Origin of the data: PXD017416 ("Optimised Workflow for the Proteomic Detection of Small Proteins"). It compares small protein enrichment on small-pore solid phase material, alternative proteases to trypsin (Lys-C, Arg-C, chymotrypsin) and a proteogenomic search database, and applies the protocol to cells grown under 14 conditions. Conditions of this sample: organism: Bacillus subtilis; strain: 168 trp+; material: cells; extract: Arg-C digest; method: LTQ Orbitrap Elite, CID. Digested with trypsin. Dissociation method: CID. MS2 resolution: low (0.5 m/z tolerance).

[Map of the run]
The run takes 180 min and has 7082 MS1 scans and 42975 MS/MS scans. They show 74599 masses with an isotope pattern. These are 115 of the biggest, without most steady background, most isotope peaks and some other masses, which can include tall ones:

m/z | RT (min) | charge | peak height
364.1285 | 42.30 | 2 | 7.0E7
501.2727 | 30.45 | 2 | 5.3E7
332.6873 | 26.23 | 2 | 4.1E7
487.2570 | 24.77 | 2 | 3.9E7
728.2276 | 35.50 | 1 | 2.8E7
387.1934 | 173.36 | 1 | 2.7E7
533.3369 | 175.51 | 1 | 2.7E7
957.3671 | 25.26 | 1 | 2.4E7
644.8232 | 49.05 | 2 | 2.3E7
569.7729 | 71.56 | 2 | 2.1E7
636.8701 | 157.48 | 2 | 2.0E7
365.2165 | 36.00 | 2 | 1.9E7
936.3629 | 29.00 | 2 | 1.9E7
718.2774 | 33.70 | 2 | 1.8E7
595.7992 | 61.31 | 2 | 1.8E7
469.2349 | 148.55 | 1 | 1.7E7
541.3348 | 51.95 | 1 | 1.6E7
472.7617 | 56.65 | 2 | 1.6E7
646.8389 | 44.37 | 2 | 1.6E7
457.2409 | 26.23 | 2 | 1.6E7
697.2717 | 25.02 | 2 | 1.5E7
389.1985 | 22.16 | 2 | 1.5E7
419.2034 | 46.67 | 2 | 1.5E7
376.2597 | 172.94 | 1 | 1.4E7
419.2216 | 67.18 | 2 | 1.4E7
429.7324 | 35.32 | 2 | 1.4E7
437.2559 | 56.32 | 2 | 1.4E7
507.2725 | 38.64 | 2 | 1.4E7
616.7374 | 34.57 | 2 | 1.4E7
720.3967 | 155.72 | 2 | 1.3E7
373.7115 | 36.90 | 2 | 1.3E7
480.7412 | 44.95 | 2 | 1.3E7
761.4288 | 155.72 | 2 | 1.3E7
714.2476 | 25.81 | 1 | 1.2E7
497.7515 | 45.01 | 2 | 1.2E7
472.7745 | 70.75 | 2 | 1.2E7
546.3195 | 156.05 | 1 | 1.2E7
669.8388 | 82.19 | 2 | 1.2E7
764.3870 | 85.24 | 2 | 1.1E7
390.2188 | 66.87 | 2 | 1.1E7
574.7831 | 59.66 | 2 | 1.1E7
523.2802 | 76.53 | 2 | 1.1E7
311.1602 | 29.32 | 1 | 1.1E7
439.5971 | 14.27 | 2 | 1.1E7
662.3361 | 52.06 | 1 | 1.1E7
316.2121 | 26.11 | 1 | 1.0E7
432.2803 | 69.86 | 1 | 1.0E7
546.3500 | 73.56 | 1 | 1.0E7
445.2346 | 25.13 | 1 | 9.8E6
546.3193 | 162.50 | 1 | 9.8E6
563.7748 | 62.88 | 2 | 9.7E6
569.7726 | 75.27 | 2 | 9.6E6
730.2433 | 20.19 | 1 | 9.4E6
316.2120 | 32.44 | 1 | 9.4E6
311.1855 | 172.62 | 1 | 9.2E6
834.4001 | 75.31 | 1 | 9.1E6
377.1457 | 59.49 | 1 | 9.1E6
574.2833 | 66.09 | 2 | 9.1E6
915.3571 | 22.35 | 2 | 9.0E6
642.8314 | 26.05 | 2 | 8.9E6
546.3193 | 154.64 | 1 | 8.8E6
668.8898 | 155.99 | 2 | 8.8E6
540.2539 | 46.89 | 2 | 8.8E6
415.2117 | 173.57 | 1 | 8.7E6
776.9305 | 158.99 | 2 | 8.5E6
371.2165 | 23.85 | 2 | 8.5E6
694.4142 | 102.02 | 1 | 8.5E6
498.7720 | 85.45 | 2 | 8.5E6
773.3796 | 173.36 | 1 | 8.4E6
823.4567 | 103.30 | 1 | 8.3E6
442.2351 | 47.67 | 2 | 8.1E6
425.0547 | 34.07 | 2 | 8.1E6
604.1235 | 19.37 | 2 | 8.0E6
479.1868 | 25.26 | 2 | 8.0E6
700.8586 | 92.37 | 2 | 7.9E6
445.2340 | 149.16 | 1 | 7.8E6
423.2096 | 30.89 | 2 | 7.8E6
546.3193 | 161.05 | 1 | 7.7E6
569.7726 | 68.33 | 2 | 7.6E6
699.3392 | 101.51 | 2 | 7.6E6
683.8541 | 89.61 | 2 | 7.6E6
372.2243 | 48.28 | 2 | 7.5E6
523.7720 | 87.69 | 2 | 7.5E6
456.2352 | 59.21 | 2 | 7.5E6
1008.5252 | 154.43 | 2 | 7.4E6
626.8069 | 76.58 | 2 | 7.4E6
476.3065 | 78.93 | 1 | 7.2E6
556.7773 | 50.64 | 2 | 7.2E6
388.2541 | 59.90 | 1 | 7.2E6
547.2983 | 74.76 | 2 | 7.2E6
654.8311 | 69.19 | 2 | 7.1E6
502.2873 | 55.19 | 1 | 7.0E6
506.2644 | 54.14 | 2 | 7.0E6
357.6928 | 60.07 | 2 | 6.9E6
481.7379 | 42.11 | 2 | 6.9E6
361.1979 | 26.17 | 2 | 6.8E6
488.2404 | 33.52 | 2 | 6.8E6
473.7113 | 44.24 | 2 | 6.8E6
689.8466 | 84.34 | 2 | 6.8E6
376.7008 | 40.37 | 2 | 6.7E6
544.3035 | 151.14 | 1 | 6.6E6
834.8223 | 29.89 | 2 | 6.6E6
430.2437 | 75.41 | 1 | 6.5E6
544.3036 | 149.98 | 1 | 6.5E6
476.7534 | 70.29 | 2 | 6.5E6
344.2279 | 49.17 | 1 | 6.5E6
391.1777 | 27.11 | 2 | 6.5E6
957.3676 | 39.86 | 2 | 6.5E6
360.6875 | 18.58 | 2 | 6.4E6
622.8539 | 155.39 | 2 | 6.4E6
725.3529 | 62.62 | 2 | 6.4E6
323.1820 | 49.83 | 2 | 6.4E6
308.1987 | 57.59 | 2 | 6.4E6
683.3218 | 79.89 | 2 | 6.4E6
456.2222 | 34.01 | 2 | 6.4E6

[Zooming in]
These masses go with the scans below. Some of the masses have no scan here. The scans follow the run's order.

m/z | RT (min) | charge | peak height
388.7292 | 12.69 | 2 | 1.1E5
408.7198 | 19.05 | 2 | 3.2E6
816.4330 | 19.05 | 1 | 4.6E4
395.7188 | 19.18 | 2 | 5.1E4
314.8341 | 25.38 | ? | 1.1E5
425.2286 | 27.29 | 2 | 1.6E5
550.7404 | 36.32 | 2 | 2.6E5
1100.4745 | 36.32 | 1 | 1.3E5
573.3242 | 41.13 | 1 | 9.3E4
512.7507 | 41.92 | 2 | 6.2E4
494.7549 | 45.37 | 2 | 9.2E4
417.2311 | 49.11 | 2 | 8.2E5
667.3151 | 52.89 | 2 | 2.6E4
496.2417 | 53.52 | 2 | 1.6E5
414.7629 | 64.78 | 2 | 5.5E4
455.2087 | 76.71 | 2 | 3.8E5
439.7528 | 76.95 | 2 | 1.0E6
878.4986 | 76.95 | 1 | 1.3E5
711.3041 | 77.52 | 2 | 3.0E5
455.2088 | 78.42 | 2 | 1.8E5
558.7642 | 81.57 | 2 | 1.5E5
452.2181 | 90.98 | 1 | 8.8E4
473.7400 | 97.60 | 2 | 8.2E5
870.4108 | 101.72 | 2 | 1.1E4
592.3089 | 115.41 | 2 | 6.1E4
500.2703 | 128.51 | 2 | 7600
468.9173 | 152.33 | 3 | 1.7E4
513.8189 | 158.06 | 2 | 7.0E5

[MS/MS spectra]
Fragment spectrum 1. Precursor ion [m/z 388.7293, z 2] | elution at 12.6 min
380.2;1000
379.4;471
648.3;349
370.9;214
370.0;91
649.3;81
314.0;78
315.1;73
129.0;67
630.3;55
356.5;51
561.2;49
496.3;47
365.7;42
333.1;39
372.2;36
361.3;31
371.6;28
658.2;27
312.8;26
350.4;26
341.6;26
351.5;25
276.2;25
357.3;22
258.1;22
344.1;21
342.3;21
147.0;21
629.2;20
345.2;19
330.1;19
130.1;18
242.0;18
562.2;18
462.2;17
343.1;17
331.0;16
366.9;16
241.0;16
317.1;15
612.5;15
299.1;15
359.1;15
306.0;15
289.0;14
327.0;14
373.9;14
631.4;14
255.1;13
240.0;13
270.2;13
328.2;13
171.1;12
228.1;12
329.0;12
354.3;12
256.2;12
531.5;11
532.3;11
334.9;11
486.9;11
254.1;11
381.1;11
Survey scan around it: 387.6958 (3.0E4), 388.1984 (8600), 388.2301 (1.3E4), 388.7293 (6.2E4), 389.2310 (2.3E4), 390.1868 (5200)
Labelled peaks:
ion	m/z
y1 +K	147.0
y3 +SV	333.1
y5 +VE	561.2
y6 +S	648.3
y1-H2O	129.0
p-H2O^2+	379.4
y5 isotope	562.2
y6 isotope	649.3
Top hit: KSVESVK
Confidence in the match: almost certain
Runners-up: n/a

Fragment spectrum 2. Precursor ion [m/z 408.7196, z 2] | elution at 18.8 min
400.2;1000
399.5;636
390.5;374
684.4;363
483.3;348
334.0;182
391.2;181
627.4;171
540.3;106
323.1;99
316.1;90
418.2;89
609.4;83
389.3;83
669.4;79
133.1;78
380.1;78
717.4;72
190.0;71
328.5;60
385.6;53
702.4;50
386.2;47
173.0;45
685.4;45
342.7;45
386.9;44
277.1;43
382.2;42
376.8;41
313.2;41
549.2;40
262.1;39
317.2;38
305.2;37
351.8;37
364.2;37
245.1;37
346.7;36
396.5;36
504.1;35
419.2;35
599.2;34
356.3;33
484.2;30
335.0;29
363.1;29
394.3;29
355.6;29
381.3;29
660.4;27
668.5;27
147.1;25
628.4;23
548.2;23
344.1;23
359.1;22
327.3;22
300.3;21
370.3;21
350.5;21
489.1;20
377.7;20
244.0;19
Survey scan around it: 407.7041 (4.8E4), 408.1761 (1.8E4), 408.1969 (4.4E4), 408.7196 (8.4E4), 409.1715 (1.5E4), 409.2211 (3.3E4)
Labelled peaks:
ion	m/z
y1 +N	133.1
y2 +G	190.0
y3 +S	277.1
y7	660.4
y8 +G	717.4
b3 +VGR	313.2
b4 +G	370.3
b5 +I	483.3
b6 +G	540.3
b7 +S	627.4
b8 +G	684.4
y4-H2O	316.1
b7-H2O	609.4
y4 or b8-H2O^2+	334.0
p-H2O^2+	399.5
b5 isotope	484.2
b7 isotope	628.4
b8 isotope	685.4
Top hit: VGRGIGSGN
Confidence in the match: almost certain
Runners-up: n/a

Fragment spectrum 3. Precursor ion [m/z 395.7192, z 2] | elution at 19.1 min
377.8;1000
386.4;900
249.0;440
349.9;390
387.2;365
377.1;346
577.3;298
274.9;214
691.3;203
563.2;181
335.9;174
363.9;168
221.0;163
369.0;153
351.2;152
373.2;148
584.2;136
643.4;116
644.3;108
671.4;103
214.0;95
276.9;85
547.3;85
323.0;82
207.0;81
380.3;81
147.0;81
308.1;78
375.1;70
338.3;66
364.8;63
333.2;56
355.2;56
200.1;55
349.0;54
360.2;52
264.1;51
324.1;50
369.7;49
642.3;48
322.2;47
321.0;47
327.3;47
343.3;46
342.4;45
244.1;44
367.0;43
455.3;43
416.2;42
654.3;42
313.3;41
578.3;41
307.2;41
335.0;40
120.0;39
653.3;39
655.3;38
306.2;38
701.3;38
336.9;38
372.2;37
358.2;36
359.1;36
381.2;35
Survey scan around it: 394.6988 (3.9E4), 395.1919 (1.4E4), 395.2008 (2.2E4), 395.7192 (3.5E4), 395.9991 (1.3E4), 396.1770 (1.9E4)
Labelled peaks:
ion	m/z
y1 +T	120.0
y2 +S	207.0
y3 +E	335.9
y5 +KL	577.3
y6 +N	691.3
b2 +VN	214.0
b4 +KL	455.3
b5 +E	584.2
b6 +S	671.4
b6-H2O	653.3
b6-NH3	654.3
p-H2O^2+	386.4
y5 isotope	578.3
Top hit: VNKLEST
Confidence in the match: almost certain
Runners-up: n/a

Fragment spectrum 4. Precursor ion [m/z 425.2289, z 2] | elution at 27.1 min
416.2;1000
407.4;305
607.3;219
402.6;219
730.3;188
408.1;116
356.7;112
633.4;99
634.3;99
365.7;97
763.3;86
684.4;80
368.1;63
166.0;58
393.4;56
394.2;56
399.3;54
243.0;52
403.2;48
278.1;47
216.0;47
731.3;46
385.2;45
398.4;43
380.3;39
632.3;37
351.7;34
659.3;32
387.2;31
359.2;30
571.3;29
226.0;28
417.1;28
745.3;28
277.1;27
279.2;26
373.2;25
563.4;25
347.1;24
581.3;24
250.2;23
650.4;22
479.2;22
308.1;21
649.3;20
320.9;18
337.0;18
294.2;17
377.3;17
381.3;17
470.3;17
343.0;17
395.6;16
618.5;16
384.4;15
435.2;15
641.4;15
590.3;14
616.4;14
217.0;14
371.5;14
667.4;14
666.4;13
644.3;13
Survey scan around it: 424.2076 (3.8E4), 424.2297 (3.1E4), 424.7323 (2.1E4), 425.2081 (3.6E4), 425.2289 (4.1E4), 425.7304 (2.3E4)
Labelled peaks:
ion	m/z
y1 +M[Oxidation]	166.0
y3 +TI	380.3
y4 +V	479.2
y5 +K	607.3
b2 +NQ	243.0
b4 +KV	470.3
b5 +T	571.3
b6 +I	684.4
b2-NH3	226.0
p-H2O^2+	416.2
Top hit: NQKVTIM[Oxidation]
Confidence in the match: almost certain
Runners-up: n/a

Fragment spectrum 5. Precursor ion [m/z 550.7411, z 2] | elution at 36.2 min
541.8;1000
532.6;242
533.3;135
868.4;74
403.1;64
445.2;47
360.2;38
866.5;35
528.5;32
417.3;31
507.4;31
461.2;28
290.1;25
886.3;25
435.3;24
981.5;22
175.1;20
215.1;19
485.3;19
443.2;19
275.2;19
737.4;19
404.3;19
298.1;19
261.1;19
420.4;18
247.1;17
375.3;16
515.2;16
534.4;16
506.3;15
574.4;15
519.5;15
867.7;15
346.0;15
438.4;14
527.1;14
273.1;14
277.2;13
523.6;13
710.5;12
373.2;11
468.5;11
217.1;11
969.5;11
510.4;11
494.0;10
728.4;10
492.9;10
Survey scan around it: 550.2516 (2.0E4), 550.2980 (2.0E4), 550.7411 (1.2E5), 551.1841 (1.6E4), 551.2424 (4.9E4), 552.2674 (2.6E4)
Labelled peaks:
ion	m/z
y8	886.3
b8	866.5
b9 +D	981.5
y8-H2O	868.4
p-H2O^2+	541.8
Top hit: ITGTSNYEDT
Confidence in the match: almost certain
Runners-up: n/a

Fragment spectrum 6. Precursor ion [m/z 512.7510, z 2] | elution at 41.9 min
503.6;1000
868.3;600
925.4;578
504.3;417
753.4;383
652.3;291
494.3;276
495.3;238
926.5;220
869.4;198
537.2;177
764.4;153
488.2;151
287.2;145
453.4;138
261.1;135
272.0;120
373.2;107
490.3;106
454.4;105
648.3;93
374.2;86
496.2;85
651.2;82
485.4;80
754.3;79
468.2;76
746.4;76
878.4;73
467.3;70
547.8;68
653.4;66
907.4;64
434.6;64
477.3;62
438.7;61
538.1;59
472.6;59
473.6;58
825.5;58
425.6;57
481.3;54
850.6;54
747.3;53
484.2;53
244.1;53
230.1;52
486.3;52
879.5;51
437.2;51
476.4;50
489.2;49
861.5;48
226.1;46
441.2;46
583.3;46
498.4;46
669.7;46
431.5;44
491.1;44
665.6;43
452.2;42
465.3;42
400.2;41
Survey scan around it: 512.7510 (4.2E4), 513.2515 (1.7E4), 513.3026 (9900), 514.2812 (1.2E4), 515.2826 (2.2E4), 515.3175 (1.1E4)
Labelled peaks:
ion	m/z
y2 +NK	261.1
y3 +I	374.2
y4 +Y	537.2
y5 +D	652.3
y6 +T	753.4
y7 +D	868.3
y8 +G	925.4
b3 +VGD	272.0
b4 +T	373.2
b5 +D	488.2
b6 +Y	651.2
b7 +I	764.4
b8 +N	878.4
y8-H2O	907.4
b7-H2O	746.4
p-H2O^2+	503.6
b5 isotope	489.2
y4 isotope	538.1
y5 isotope	653.4
y6 isotope	754.3
y7 isotope	869.4
b8 isotope	879.5
y8 isotope	926.5
Top hit: VGDTDYINK
Confidence in the match: almost certain
Runners-up: n/a

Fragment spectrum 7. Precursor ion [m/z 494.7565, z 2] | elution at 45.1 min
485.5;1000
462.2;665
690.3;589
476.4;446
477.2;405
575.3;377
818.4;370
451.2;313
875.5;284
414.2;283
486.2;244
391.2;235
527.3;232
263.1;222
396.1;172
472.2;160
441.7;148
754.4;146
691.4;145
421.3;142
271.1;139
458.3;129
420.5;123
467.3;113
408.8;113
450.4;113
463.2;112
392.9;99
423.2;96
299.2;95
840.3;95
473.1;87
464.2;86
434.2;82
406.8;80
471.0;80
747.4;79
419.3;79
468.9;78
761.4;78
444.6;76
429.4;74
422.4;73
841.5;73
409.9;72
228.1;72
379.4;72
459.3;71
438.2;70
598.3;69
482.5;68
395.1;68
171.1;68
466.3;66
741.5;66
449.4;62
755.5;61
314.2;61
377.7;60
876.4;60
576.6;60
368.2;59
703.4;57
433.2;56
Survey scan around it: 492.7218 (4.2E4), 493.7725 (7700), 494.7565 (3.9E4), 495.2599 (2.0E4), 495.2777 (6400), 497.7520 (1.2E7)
Labelled peaks:
ion	m/z
y3 +RSE	391.2
y4 +A	462.2
y5 +I	575.3
y6 +D	690.3
y7 +A	761.4
y8 +G	818.4
y9 +G	875.5
y9^2+	438.2
b2 +LG	171.1
b3 +G	228.1
b4 +A	299.2
b5 +D	414.2
b6 +I	527.3
b7 +A	598.3
b8 +R	754.4
b9 +S	841.5
b9^2+	421.3
b5-H2O	396.1
a4	271.1
p-H2O^2+	485.5
y4 isotope	463.2
y6 isotope	691.4
b8 isotope	755.5
y9 isotope	876.4
Top hit: LGGADIARSE
Confidence in the match: almost certain
Runners-up: n/a

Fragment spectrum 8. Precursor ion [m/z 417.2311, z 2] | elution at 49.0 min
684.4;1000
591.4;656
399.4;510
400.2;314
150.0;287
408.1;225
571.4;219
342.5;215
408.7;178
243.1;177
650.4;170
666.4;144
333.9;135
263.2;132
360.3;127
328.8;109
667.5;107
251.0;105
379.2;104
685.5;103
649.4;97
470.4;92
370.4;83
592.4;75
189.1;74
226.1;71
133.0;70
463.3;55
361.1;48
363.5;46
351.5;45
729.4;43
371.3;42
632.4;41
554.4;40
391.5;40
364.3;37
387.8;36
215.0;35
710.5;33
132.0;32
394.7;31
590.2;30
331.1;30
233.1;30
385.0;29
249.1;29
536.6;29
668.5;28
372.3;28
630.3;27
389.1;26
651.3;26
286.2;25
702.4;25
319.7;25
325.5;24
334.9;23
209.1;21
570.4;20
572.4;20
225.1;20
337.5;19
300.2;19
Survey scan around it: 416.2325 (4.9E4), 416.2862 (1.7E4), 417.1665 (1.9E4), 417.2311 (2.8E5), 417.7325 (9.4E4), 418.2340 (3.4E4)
Compared with scan 4, this peptide measures about 16.00 Da lighter. The peaks in common include that scan's b2, b4, b5 and b6. Moved by the same mass: scan 4's y1 to 150.0, y4 to 463.3, y5 to 591.4.
Labelled peaks:
ion	m/z
y1 +M	150.0
y2 +I	263.2
y4 +VT	463.3
y5 +K	591.4
y6^2+ +Q	360.3
b2 +NQ	243.1
b3 +K	371.3
b4 +V	470.4
b5 +T	571.4
b6 +I	684.4
y6-NH3	702.4
b2-H2O	225.1
b2-NH3	226.1
b6-H2O	666.4
b5 isotope	572.4
y5 isotope	592.4
b6 isotope	685.5
Top hit: NQKVTIM
Confidence in the match: almost certain
Runners-up: n/a

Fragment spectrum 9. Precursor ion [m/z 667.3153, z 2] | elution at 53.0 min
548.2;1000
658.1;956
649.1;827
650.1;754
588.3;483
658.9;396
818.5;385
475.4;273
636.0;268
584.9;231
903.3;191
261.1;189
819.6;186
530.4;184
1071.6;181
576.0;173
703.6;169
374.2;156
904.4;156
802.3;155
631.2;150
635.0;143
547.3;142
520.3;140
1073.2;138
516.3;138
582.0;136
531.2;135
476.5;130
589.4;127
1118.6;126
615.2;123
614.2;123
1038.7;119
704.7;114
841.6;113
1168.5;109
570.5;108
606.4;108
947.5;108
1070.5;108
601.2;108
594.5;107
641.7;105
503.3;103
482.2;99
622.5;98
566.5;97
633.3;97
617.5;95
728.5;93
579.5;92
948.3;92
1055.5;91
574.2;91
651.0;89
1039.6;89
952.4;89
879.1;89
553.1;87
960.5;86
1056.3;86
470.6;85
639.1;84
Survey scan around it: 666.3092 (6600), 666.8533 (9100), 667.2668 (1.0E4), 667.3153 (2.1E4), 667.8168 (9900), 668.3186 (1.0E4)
Labelled peaks:
ion	m/z
y3 +GGK	261.1
y4 +L	374.2
y5 +T	475.4
y6 +L	588.3
y8 +DD	818.5
y9 +E	947.5
y12^2+ +TNN	639.1
b5	516.3
b6 +D	631.2
b9 +DLT	960.5
b6-NH3	614.2
b10-H2O	1055.5
p-H2O^2+	658.1
y6 isotope	589.4
y8 isotope	819.6
Top hit: GTNNEDDLTLGGK
Confidence in the match: almost certain
Runners-up: n/a

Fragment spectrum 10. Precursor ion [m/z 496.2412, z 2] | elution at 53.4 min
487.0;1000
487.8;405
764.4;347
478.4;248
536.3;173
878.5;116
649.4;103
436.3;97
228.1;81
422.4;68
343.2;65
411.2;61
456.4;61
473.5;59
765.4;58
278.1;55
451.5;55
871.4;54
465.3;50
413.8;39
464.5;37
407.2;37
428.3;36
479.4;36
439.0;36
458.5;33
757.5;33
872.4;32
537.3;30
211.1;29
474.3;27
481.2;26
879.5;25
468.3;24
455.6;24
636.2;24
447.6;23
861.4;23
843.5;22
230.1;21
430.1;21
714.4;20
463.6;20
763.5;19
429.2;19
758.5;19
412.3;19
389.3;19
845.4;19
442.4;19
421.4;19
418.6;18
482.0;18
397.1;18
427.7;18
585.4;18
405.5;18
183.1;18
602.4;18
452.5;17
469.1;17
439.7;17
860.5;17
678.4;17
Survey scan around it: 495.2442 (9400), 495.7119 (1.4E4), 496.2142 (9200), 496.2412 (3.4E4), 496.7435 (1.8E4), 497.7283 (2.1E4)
Labelled peaks:
ion	m/z
y2 +MK	278.1
y3 +E	407.2
y4 +E	536.3
y5 +I	649.4
y6 +D	764.4
y7 +N	878.5
b2 +LN	228.1
b3 +D	343.2
b4 +I	456.4
y7-NH3	861.4
b2-NH3	211.1
a4	428.3
p-H2O^2+	487.0
y4 isotope	537.3
y6 isotope	765.4
y7 isotope	879.5
Top hit: LNDIEEMK
Confidence in the match: almost certain
Runners-up: n/a

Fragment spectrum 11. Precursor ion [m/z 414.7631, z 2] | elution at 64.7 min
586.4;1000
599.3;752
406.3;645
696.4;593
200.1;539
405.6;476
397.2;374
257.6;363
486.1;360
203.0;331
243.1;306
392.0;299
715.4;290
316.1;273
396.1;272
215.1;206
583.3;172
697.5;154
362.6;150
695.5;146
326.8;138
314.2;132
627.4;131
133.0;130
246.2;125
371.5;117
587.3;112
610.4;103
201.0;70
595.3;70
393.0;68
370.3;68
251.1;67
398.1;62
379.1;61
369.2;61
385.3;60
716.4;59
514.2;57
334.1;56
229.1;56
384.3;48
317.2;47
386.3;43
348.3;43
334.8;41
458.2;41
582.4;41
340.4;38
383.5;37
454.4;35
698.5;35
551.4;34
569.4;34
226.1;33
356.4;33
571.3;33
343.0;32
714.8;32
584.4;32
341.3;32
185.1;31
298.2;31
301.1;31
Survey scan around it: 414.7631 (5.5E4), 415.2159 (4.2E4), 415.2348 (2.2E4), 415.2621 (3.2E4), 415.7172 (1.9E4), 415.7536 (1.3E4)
Labelled peaks:
ion	m/z
y1 +N	133.0
y2 +I	246.2
y4 +IV	458.2
y5 +K	586.4
y6 +E	715.4
b2 +IE	243.1
b5 +KIV	583.3
b6 +I	696.4
y2-NH3	229.1
y5-NH3	569.4
a2	215.1
p-H2O^2+	405.6
b5 isotope	584.4
y5 isotope	587.3
b6 isotope	697.5
y6 isotope	716.4
Top hit: IEKIVIN
Confidence in the match: highly likely
Runners-up: n/a

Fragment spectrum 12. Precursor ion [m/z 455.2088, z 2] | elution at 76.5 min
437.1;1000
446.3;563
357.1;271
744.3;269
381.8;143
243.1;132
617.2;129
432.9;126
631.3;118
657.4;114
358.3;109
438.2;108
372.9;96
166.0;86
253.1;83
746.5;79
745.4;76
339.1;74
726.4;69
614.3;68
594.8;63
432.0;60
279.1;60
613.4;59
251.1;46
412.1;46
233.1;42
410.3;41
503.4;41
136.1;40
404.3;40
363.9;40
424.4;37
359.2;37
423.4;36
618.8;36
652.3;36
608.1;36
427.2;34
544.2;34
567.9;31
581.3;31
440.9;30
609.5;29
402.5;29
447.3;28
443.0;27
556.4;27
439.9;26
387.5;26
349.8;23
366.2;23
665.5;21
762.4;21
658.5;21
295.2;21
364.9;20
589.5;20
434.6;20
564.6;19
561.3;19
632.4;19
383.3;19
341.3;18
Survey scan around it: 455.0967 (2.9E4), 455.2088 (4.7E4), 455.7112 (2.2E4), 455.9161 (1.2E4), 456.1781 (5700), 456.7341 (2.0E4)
Labelled peaks:
ion	m/z
y1 +F	166.0
y2 +S	253.1
y3 +L	366.2
y5 +QH	631.3
b2 +YD	279.1
b4 +QH	544.2
b5 +L	657.4
b6 +S	744.3
b6^2+	372.9
y4-H2O^2+	243.1
y5-H2O	613.4
y5-NH3	614.3
a2	251.1
p-H2O^2+	446.3
y5 isotope	632.4
b5 isotope	658.5
b6 isotope	745.4
Top hit: YDQHLSF
Confidence in the match: almost certain
Runners-up: n/a

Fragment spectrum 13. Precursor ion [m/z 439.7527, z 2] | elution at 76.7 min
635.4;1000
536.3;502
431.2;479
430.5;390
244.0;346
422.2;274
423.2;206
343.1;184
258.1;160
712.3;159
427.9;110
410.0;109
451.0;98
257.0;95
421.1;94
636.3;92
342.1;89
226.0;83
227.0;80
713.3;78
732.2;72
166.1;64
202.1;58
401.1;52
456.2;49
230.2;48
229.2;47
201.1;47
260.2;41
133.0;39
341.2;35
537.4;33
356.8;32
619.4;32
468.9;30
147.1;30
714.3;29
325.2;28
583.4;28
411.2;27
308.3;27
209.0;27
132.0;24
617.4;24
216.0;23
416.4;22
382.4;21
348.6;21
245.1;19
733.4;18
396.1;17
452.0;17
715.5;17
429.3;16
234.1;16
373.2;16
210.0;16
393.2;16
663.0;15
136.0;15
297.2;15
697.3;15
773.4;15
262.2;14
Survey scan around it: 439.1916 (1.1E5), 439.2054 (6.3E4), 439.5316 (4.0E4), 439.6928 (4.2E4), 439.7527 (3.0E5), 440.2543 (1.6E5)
Labelled peaks:
ion	m/z
y1 +K	147.1
y2 +L	260.2
y3 +Y	423.2
y4 +L	536.3
y5 +V	635.4
b2 +DQ	244.0
b3 +V	343.1
b4 +L	456.2
b5 +Y	619.4
b6 +L	732.2
y5-H2O	617.4
b2-H2O	226.0
b3-H2O	325.2
a2	216.0
p-H2O^2+	430.5
y4 isotope	537.4
y5 isotope	636.3
b6 isotope	733.4
Top hit: DQVLYLK
Confidence in the match: almost certain
Runners-up: n/a

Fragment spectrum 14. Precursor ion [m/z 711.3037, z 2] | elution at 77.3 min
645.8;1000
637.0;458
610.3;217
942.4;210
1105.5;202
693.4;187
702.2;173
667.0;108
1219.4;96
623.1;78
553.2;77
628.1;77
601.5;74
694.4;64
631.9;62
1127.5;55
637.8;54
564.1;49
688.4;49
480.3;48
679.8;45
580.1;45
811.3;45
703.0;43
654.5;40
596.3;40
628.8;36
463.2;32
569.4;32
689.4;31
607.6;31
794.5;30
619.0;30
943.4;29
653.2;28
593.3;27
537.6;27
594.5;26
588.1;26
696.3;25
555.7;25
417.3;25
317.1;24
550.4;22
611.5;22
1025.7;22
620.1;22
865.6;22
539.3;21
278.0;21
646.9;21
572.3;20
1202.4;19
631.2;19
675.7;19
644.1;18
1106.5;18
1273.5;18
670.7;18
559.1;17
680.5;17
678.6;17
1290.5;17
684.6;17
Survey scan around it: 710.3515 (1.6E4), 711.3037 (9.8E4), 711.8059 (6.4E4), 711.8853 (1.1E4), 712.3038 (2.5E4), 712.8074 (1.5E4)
Labelled peaks:
ion	m/z
y3 +NAI	317.1
y4 +Y	480.3
b6	696.3
b7 +D	811.3
b8 +M	942.4
b9 +Y	1105.5
b10 +N	1219.4
b10^2+	610.3
b11 +A	1290.5
b11^2+	645.8
y4-NH3	463.2
y5-H2O	593.3
b5-NH3	550.4
b11-H2O^2+	637.0
a5	539.3
p-H2O^2+	702.2
b8 isotope	943.4
Top hit: SEVHNEDMYNAI
Confidence in the match: almost certain
Runners-up: n/a

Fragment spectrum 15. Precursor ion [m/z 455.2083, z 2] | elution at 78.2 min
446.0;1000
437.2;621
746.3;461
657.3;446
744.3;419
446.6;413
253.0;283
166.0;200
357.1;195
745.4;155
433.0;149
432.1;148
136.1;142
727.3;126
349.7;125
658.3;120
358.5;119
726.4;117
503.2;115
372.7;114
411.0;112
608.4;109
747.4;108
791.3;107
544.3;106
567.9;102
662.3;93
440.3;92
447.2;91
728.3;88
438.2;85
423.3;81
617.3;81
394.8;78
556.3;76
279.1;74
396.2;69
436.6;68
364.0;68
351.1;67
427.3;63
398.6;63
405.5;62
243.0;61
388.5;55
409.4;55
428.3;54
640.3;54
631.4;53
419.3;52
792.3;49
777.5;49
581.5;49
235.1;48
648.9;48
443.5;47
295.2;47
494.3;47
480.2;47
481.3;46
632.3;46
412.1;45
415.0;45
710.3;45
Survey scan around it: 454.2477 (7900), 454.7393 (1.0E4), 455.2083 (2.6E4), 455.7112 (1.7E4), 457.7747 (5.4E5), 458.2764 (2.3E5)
Same precursor as scan 12, but 2 min later. The peaks in common include scan 12's b2, b4, b5, b6, b6^2+, y1, y2 and y5.
Labelled peaks:
ion	m/z
y1 +F	166.0
y2 +S	253.0
y4 +HL	503.2
y5 +Q	631.4
y6 +D	746.3
b2 +YD	279.1
b4 +QH	544.3
b5 +L	657.3
b6 +S	744.3
b6^2+	372.7
y2-H2O	235.1
b5-NH3	640.3
b6-H2O	726.4
b6-NH3	727.3
p-H2O^2+	446.0
b5 isotope	658.3
b6 isotope	745.4
y6 isotope	747.4
Top hit: YDQHLSF
Confidence in the match: almost certain
Runners-up: n/a

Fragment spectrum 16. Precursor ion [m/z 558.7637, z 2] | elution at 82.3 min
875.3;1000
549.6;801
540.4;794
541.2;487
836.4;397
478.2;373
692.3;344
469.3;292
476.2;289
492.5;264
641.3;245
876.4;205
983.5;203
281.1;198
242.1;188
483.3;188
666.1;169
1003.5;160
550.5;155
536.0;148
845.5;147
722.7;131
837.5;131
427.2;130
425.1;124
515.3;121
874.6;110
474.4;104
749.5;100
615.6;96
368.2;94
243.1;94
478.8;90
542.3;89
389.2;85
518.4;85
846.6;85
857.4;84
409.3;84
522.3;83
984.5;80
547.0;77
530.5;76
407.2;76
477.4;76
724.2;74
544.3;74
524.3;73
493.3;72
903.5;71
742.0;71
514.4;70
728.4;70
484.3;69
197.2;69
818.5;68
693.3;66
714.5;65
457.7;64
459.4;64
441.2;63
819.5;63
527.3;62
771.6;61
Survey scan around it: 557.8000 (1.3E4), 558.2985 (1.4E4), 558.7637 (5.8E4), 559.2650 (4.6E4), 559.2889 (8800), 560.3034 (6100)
Labelled peaks:
ion	m/z
y2 +FD	281.1
y3 +S	368.2
y4 +G	425.1
y6 +SE	641.3
y7 +S	728.4
y8 +F	875.3
y9 +K	1003.5
b2 +IK	242.1
b3 +F	389.2
b4 +S	476.2
b6 +SE	692.3
b7 +G	749.5
b8 +S	836.4
b9 +F	983.5
y4-H2O	407.2
b8-H2O	818.5
p-H2O^2+	549.6
b4 isotope	477.4
b6 isotope	693.3
b8 isotope	837.5
y8 isotope	876.4
b9 isotope	984.5
Top hit: IKFSSEGSFD
Confidence in the match: almost certain
Runners-up: n/a

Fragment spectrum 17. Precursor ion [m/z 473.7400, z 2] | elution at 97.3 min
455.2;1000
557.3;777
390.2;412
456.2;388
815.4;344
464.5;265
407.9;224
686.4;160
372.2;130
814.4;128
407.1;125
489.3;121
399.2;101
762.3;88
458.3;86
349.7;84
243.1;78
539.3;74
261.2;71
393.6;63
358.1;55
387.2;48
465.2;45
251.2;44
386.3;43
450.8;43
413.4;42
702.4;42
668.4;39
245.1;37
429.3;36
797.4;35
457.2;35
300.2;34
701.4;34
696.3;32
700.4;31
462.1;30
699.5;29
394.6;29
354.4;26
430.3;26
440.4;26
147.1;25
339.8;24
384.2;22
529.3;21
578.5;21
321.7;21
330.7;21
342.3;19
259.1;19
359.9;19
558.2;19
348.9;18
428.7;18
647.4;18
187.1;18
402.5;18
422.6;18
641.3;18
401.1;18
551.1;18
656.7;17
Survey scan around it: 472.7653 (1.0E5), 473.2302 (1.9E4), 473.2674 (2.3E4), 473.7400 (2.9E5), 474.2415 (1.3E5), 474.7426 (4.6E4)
Labelled peaks:
ion	m/z
y2 +EL	261.2
y3 +E	390.2
y4 +V	489.3
y7 +DSA	762.3
b3 +AID	300.2
b4 +S	387.2
b5 +A	458.3
b6 +V	557.3
b7 +E	686.4
b8 +E	815.4
y2-H2O	243.1
y3-H2O	372.2
b6-H2O	539.3
b7-H2O	668.4
b8-H2O	797.4
a6	529.3
b6 isotope	558.2
Top hit: AIDSAVEEL
Confidence in the match: almost certain
Runners-up: n/a

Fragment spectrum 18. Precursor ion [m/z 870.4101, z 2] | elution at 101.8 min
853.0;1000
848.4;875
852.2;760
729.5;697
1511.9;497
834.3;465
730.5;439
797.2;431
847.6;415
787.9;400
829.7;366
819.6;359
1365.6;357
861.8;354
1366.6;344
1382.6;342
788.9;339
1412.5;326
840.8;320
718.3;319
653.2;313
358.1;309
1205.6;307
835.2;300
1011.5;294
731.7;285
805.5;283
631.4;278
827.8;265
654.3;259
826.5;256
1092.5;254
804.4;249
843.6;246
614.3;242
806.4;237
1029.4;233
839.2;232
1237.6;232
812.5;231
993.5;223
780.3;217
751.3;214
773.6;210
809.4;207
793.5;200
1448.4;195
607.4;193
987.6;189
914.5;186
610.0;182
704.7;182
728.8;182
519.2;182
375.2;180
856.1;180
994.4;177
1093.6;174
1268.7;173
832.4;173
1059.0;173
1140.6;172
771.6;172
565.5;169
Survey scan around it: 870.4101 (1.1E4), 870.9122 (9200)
Labelled peaks:
ion	m/z
y3 +PLE	358.1
y5 +KQ	614.3
y6 +D	729.5
y9 +SEF	1092.5
y10 +L	1205.6
b8	1011.5
b11 +DKQ	1382.6
y8-H2O	987.6
b5-NH3	631.4
b6-NH3	718.3
b8-H2O	993.5
b10-NH3	1237.6
p-H2O^2+	861.8
y9 isotope	1093.6
Top hit: QYNELSEFDKQPLE
Confidence in the match: almost certain
Runners-up: n/a

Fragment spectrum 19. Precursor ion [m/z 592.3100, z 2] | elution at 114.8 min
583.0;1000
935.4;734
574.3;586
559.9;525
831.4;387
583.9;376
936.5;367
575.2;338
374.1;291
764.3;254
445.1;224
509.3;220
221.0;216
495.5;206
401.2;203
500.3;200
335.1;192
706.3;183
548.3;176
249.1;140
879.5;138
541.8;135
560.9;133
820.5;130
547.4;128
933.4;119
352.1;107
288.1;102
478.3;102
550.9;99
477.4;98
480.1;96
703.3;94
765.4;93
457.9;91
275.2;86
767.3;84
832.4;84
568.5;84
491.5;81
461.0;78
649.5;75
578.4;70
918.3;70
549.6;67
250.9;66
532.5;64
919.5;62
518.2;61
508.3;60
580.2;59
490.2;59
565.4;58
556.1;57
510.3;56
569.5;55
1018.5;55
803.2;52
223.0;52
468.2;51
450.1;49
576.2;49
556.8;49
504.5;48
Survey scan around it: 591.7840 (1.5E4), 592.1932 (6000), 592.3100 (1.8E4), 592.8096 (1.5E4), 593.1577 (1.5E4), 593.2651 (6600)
Labelled peaks:
ion	m/z
y2 +IR	288.1
y3 +I	401.2
y4 +F	548.3
y5 +T	649.5
y6 +G	706.3
y7 +N	820.5
y8 +D	935.4
y8^2+	468.2
y9^2+ +F	541.8
b2 +TF	249.1
y8-NH3	918.3
b5-NH3	518.2
a2	221.0
a4	450.1
p-H2O^2+	583.0
y8 isotope	936.5
Top hit: TFDNGTFIIR
Confidence in the match: almost certain
Runners-up: n/a

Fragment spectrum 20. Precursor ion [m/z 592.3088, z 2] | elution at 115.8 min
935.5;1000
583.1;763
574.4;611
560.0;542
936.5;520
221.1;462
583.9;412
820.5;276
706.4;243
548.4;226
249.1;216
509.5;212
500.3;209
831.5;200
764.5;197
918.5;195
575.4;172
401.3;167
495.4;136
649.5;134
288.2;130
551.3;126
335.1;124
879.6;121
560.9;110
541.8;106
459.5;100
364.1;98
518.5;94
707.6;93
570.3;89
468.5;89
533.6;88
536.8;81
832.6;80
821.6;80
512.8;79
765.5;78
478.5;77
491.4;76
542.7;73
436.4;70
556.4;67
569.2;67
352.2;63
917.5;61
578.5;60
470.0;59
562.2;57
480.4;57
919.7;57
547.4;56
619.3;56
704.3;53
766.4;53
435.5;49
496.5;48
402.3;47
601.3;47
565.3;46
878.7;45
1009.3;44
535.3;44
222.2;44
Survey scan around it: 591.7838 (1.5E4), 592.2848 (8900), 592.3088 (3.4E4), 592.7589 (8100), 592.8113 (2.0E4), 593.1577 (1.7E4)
The same precursor as scan 19. The peaks in common include that scan's y3, y4, y5, y6, y7, y8, y8^2+ and y9^2+.
Labelled peaks:
ion	m/z
y2 +IR	288.2
y3 +I	401.3
y4 +F	548.4
y5 +T	649.5
y6 +G	706.4
y7 +N	820.5
y8 +D	935.5
y8^2+	468.5
y9^2+ +F	541.8
b2 +TF	249.1
b3 +D	364.1
b5 +NG	535.3
b9	1009.3
y8-H2O	917.5
y8-NH3	918.5
b6-NH3	619.3
a2	221.1
p-H2O^2+	583.1
y3 isotope	402.3
y6 isotope	707.6
y7 isotope	821.6
y8-NH3 isotope	919.7
y8 isotope	936.5
Top hit: TFDNGTFIIR
Confidence in the match: almost certain
Runners-up: n/a

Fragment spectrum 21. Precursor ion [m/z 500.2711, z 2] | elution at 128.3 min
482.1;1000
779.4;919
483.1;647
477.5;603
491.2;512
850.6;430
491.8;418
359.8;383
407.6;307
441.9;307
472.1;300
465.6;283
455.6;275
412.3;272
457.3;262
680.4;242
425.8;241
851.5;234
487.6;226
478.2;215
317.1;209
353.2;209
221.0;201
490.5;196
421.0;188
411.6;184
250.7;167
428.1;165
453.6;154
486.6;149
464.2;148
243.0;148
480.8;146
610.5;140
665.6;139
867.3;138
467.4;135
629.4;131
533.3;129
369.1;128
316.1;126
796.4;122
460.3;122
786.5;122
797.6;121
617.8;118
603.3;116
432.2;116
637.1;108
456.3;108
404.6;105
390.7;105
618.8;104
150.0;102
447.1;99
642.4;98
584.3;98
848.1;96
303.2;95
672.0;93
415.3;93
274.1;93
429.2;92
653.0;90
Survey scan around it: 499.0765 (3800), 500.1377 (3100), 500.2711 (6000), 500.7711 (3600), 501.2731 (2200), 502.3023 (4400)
Labelled peaks:
ion	m/z
y1 +M	150.0
y7	779.4
b5	533.3
b6 +F	680.4
b8 +VA	850.6
y2 or b2	221.0
p-H2O^2+	491.2
b8 isotope	851.5
Top hit: YGKIAFVAM
Confidence in the match: highly likely
Runners-up: n/a

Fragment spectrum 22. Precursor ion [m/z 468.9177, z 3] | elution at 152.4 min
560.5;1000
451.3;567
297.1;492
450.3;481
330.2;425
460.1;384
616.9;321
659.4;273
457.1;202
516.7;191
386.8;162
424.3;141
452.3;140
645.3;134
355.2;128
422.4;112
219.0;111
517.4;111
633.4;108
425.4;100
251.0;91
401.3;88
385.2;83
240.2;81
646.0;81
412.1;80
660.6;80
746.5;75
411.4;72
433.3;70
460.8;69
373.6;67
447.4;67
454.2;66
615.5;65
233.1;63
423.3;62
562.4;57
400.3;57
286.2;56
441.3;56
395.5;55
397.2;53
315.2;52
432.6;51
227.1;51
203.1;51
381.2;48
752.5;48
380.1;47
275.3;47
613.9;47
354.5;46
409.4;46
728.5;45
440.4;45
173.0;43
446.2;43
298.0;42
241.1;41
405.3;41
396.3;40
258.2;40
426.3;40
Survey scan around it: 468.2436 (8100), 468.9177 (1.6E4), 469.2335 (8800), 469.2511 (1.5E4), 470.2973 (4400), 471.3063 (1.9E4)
Labelled peaks:
ion	m/z
y2 +KK	275.3
y4 +GD	447.4
y5 +N[Deamidated]	562.4
y6 +P	659.4
y6^2+	330.2
y7^2+ +L	386.8
y8^2+ +F	460.1
y9^2+ +I	516.7
y10^2+ +S	560.5
y11^2+ +L	616.9
y12^2+ +G	645.3
b2 +N[Deamidated]G	173.0
b3 +L	286.2
b6 +SIF	633.4
b7 +L	746.5
b8^2+ +P	422.4
b4-H2O	355.2
y6 isotope	660.6
Top hit: N[Deamidated]GLSIFLPN[Deamidated]GDKK
Confidence in the match: almost certain
Runners-up: n/a

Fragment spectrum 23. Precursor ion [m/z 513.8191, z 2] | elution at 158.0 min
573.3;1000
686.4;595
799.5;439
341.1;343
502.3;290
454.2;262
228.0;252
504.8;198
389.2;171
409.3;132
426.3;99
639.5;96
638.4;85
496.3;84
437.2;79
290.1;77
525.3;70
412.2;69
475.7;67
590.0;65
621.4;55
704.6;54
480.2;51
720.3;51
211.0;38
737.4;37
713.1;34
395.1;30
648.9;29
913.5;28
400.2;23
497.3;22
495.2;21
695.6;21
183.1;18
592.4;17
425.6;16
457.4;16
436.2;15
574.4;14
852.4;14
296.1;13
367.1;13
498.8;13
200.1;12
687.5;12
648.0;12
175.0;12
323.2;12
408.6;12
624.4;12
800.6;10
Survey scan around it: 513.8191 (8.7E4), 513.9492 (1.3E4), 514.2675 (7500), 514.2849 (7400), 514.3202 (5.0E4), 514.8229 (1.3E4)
Labelled peaks:
ion	m/z
y2 +DR	290.1
y3 +V	389.2
y4 +L	502.3
y5 +A	573.3
y6 +I	686.4
y7 +L	799.5
y7^2+	400.2
y8 +N	913.5
b2 +LN	228.0
b3 +L	341.1
b4 +I	454.2
b5 +A	525.3
b6 +L	638.4
b7 +V	737.4
b8 +D	852.4
b2-NH3	211.0
b4-NH3	437.2
b6-NH3	621.4
b7-NH3	720.3
a4	426.3
p-H2O^2+	504.8
y5 isotope	574.4
y6 isotope	687.5
y7 isotope	800.6
Top hit: LNLIALVDR
Confidence in the match: almost certain
Runners-up: n/a

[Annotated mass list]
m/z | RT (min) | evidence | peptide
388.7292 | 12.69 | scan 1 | KSVESVK
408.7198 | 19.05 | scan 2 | VGRGIGSGN
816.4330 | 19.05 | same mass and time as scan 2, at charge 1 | VGRGIGSGN
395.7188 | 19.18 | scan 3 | VNKLEST
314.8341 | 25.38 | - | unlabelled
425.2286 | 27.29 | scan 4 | NQKVTIM[Oxidation]
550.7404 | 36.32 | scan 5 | ITGTSNYEDT
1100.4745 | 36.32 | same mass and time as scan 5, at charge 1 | ITGTSNYEDT
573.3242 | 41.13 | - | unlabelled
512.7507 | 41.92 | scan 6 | VGDTDYINK
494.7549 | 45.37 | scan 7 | LGGADIARSE
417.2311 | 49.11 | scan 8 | NQKVTIM
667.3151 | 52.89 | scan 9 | GTNNEDDLTLGGK
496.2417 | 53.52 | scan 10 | LNDIEEMK
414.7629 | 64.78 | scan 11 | IEKIVIN
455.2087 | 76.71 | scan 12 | YDQHLSF
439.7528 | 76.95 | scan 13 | DQVLYLK
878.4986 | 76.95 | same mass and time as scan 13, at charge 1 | DQVLYLK
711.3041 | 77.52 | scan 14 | SEVHNEDMYNAI
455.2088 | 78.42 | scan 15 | YDQHLSF
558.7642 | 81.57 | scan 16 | IKFSSEGSFD
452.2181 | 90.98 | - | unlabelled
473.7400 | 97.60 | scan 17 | AIDSAVEEL
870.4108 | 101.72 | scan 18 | QYNELSEFDKQPLE
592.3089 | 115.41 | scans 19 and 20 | TFDNGTFIIR
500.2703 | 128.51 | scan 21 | YGKIAFVAM
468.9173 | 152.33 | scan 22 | N[Deamidated]GLSIFLPN[Deamidated]GDKK
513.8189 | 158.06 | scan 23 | LNLIALVDR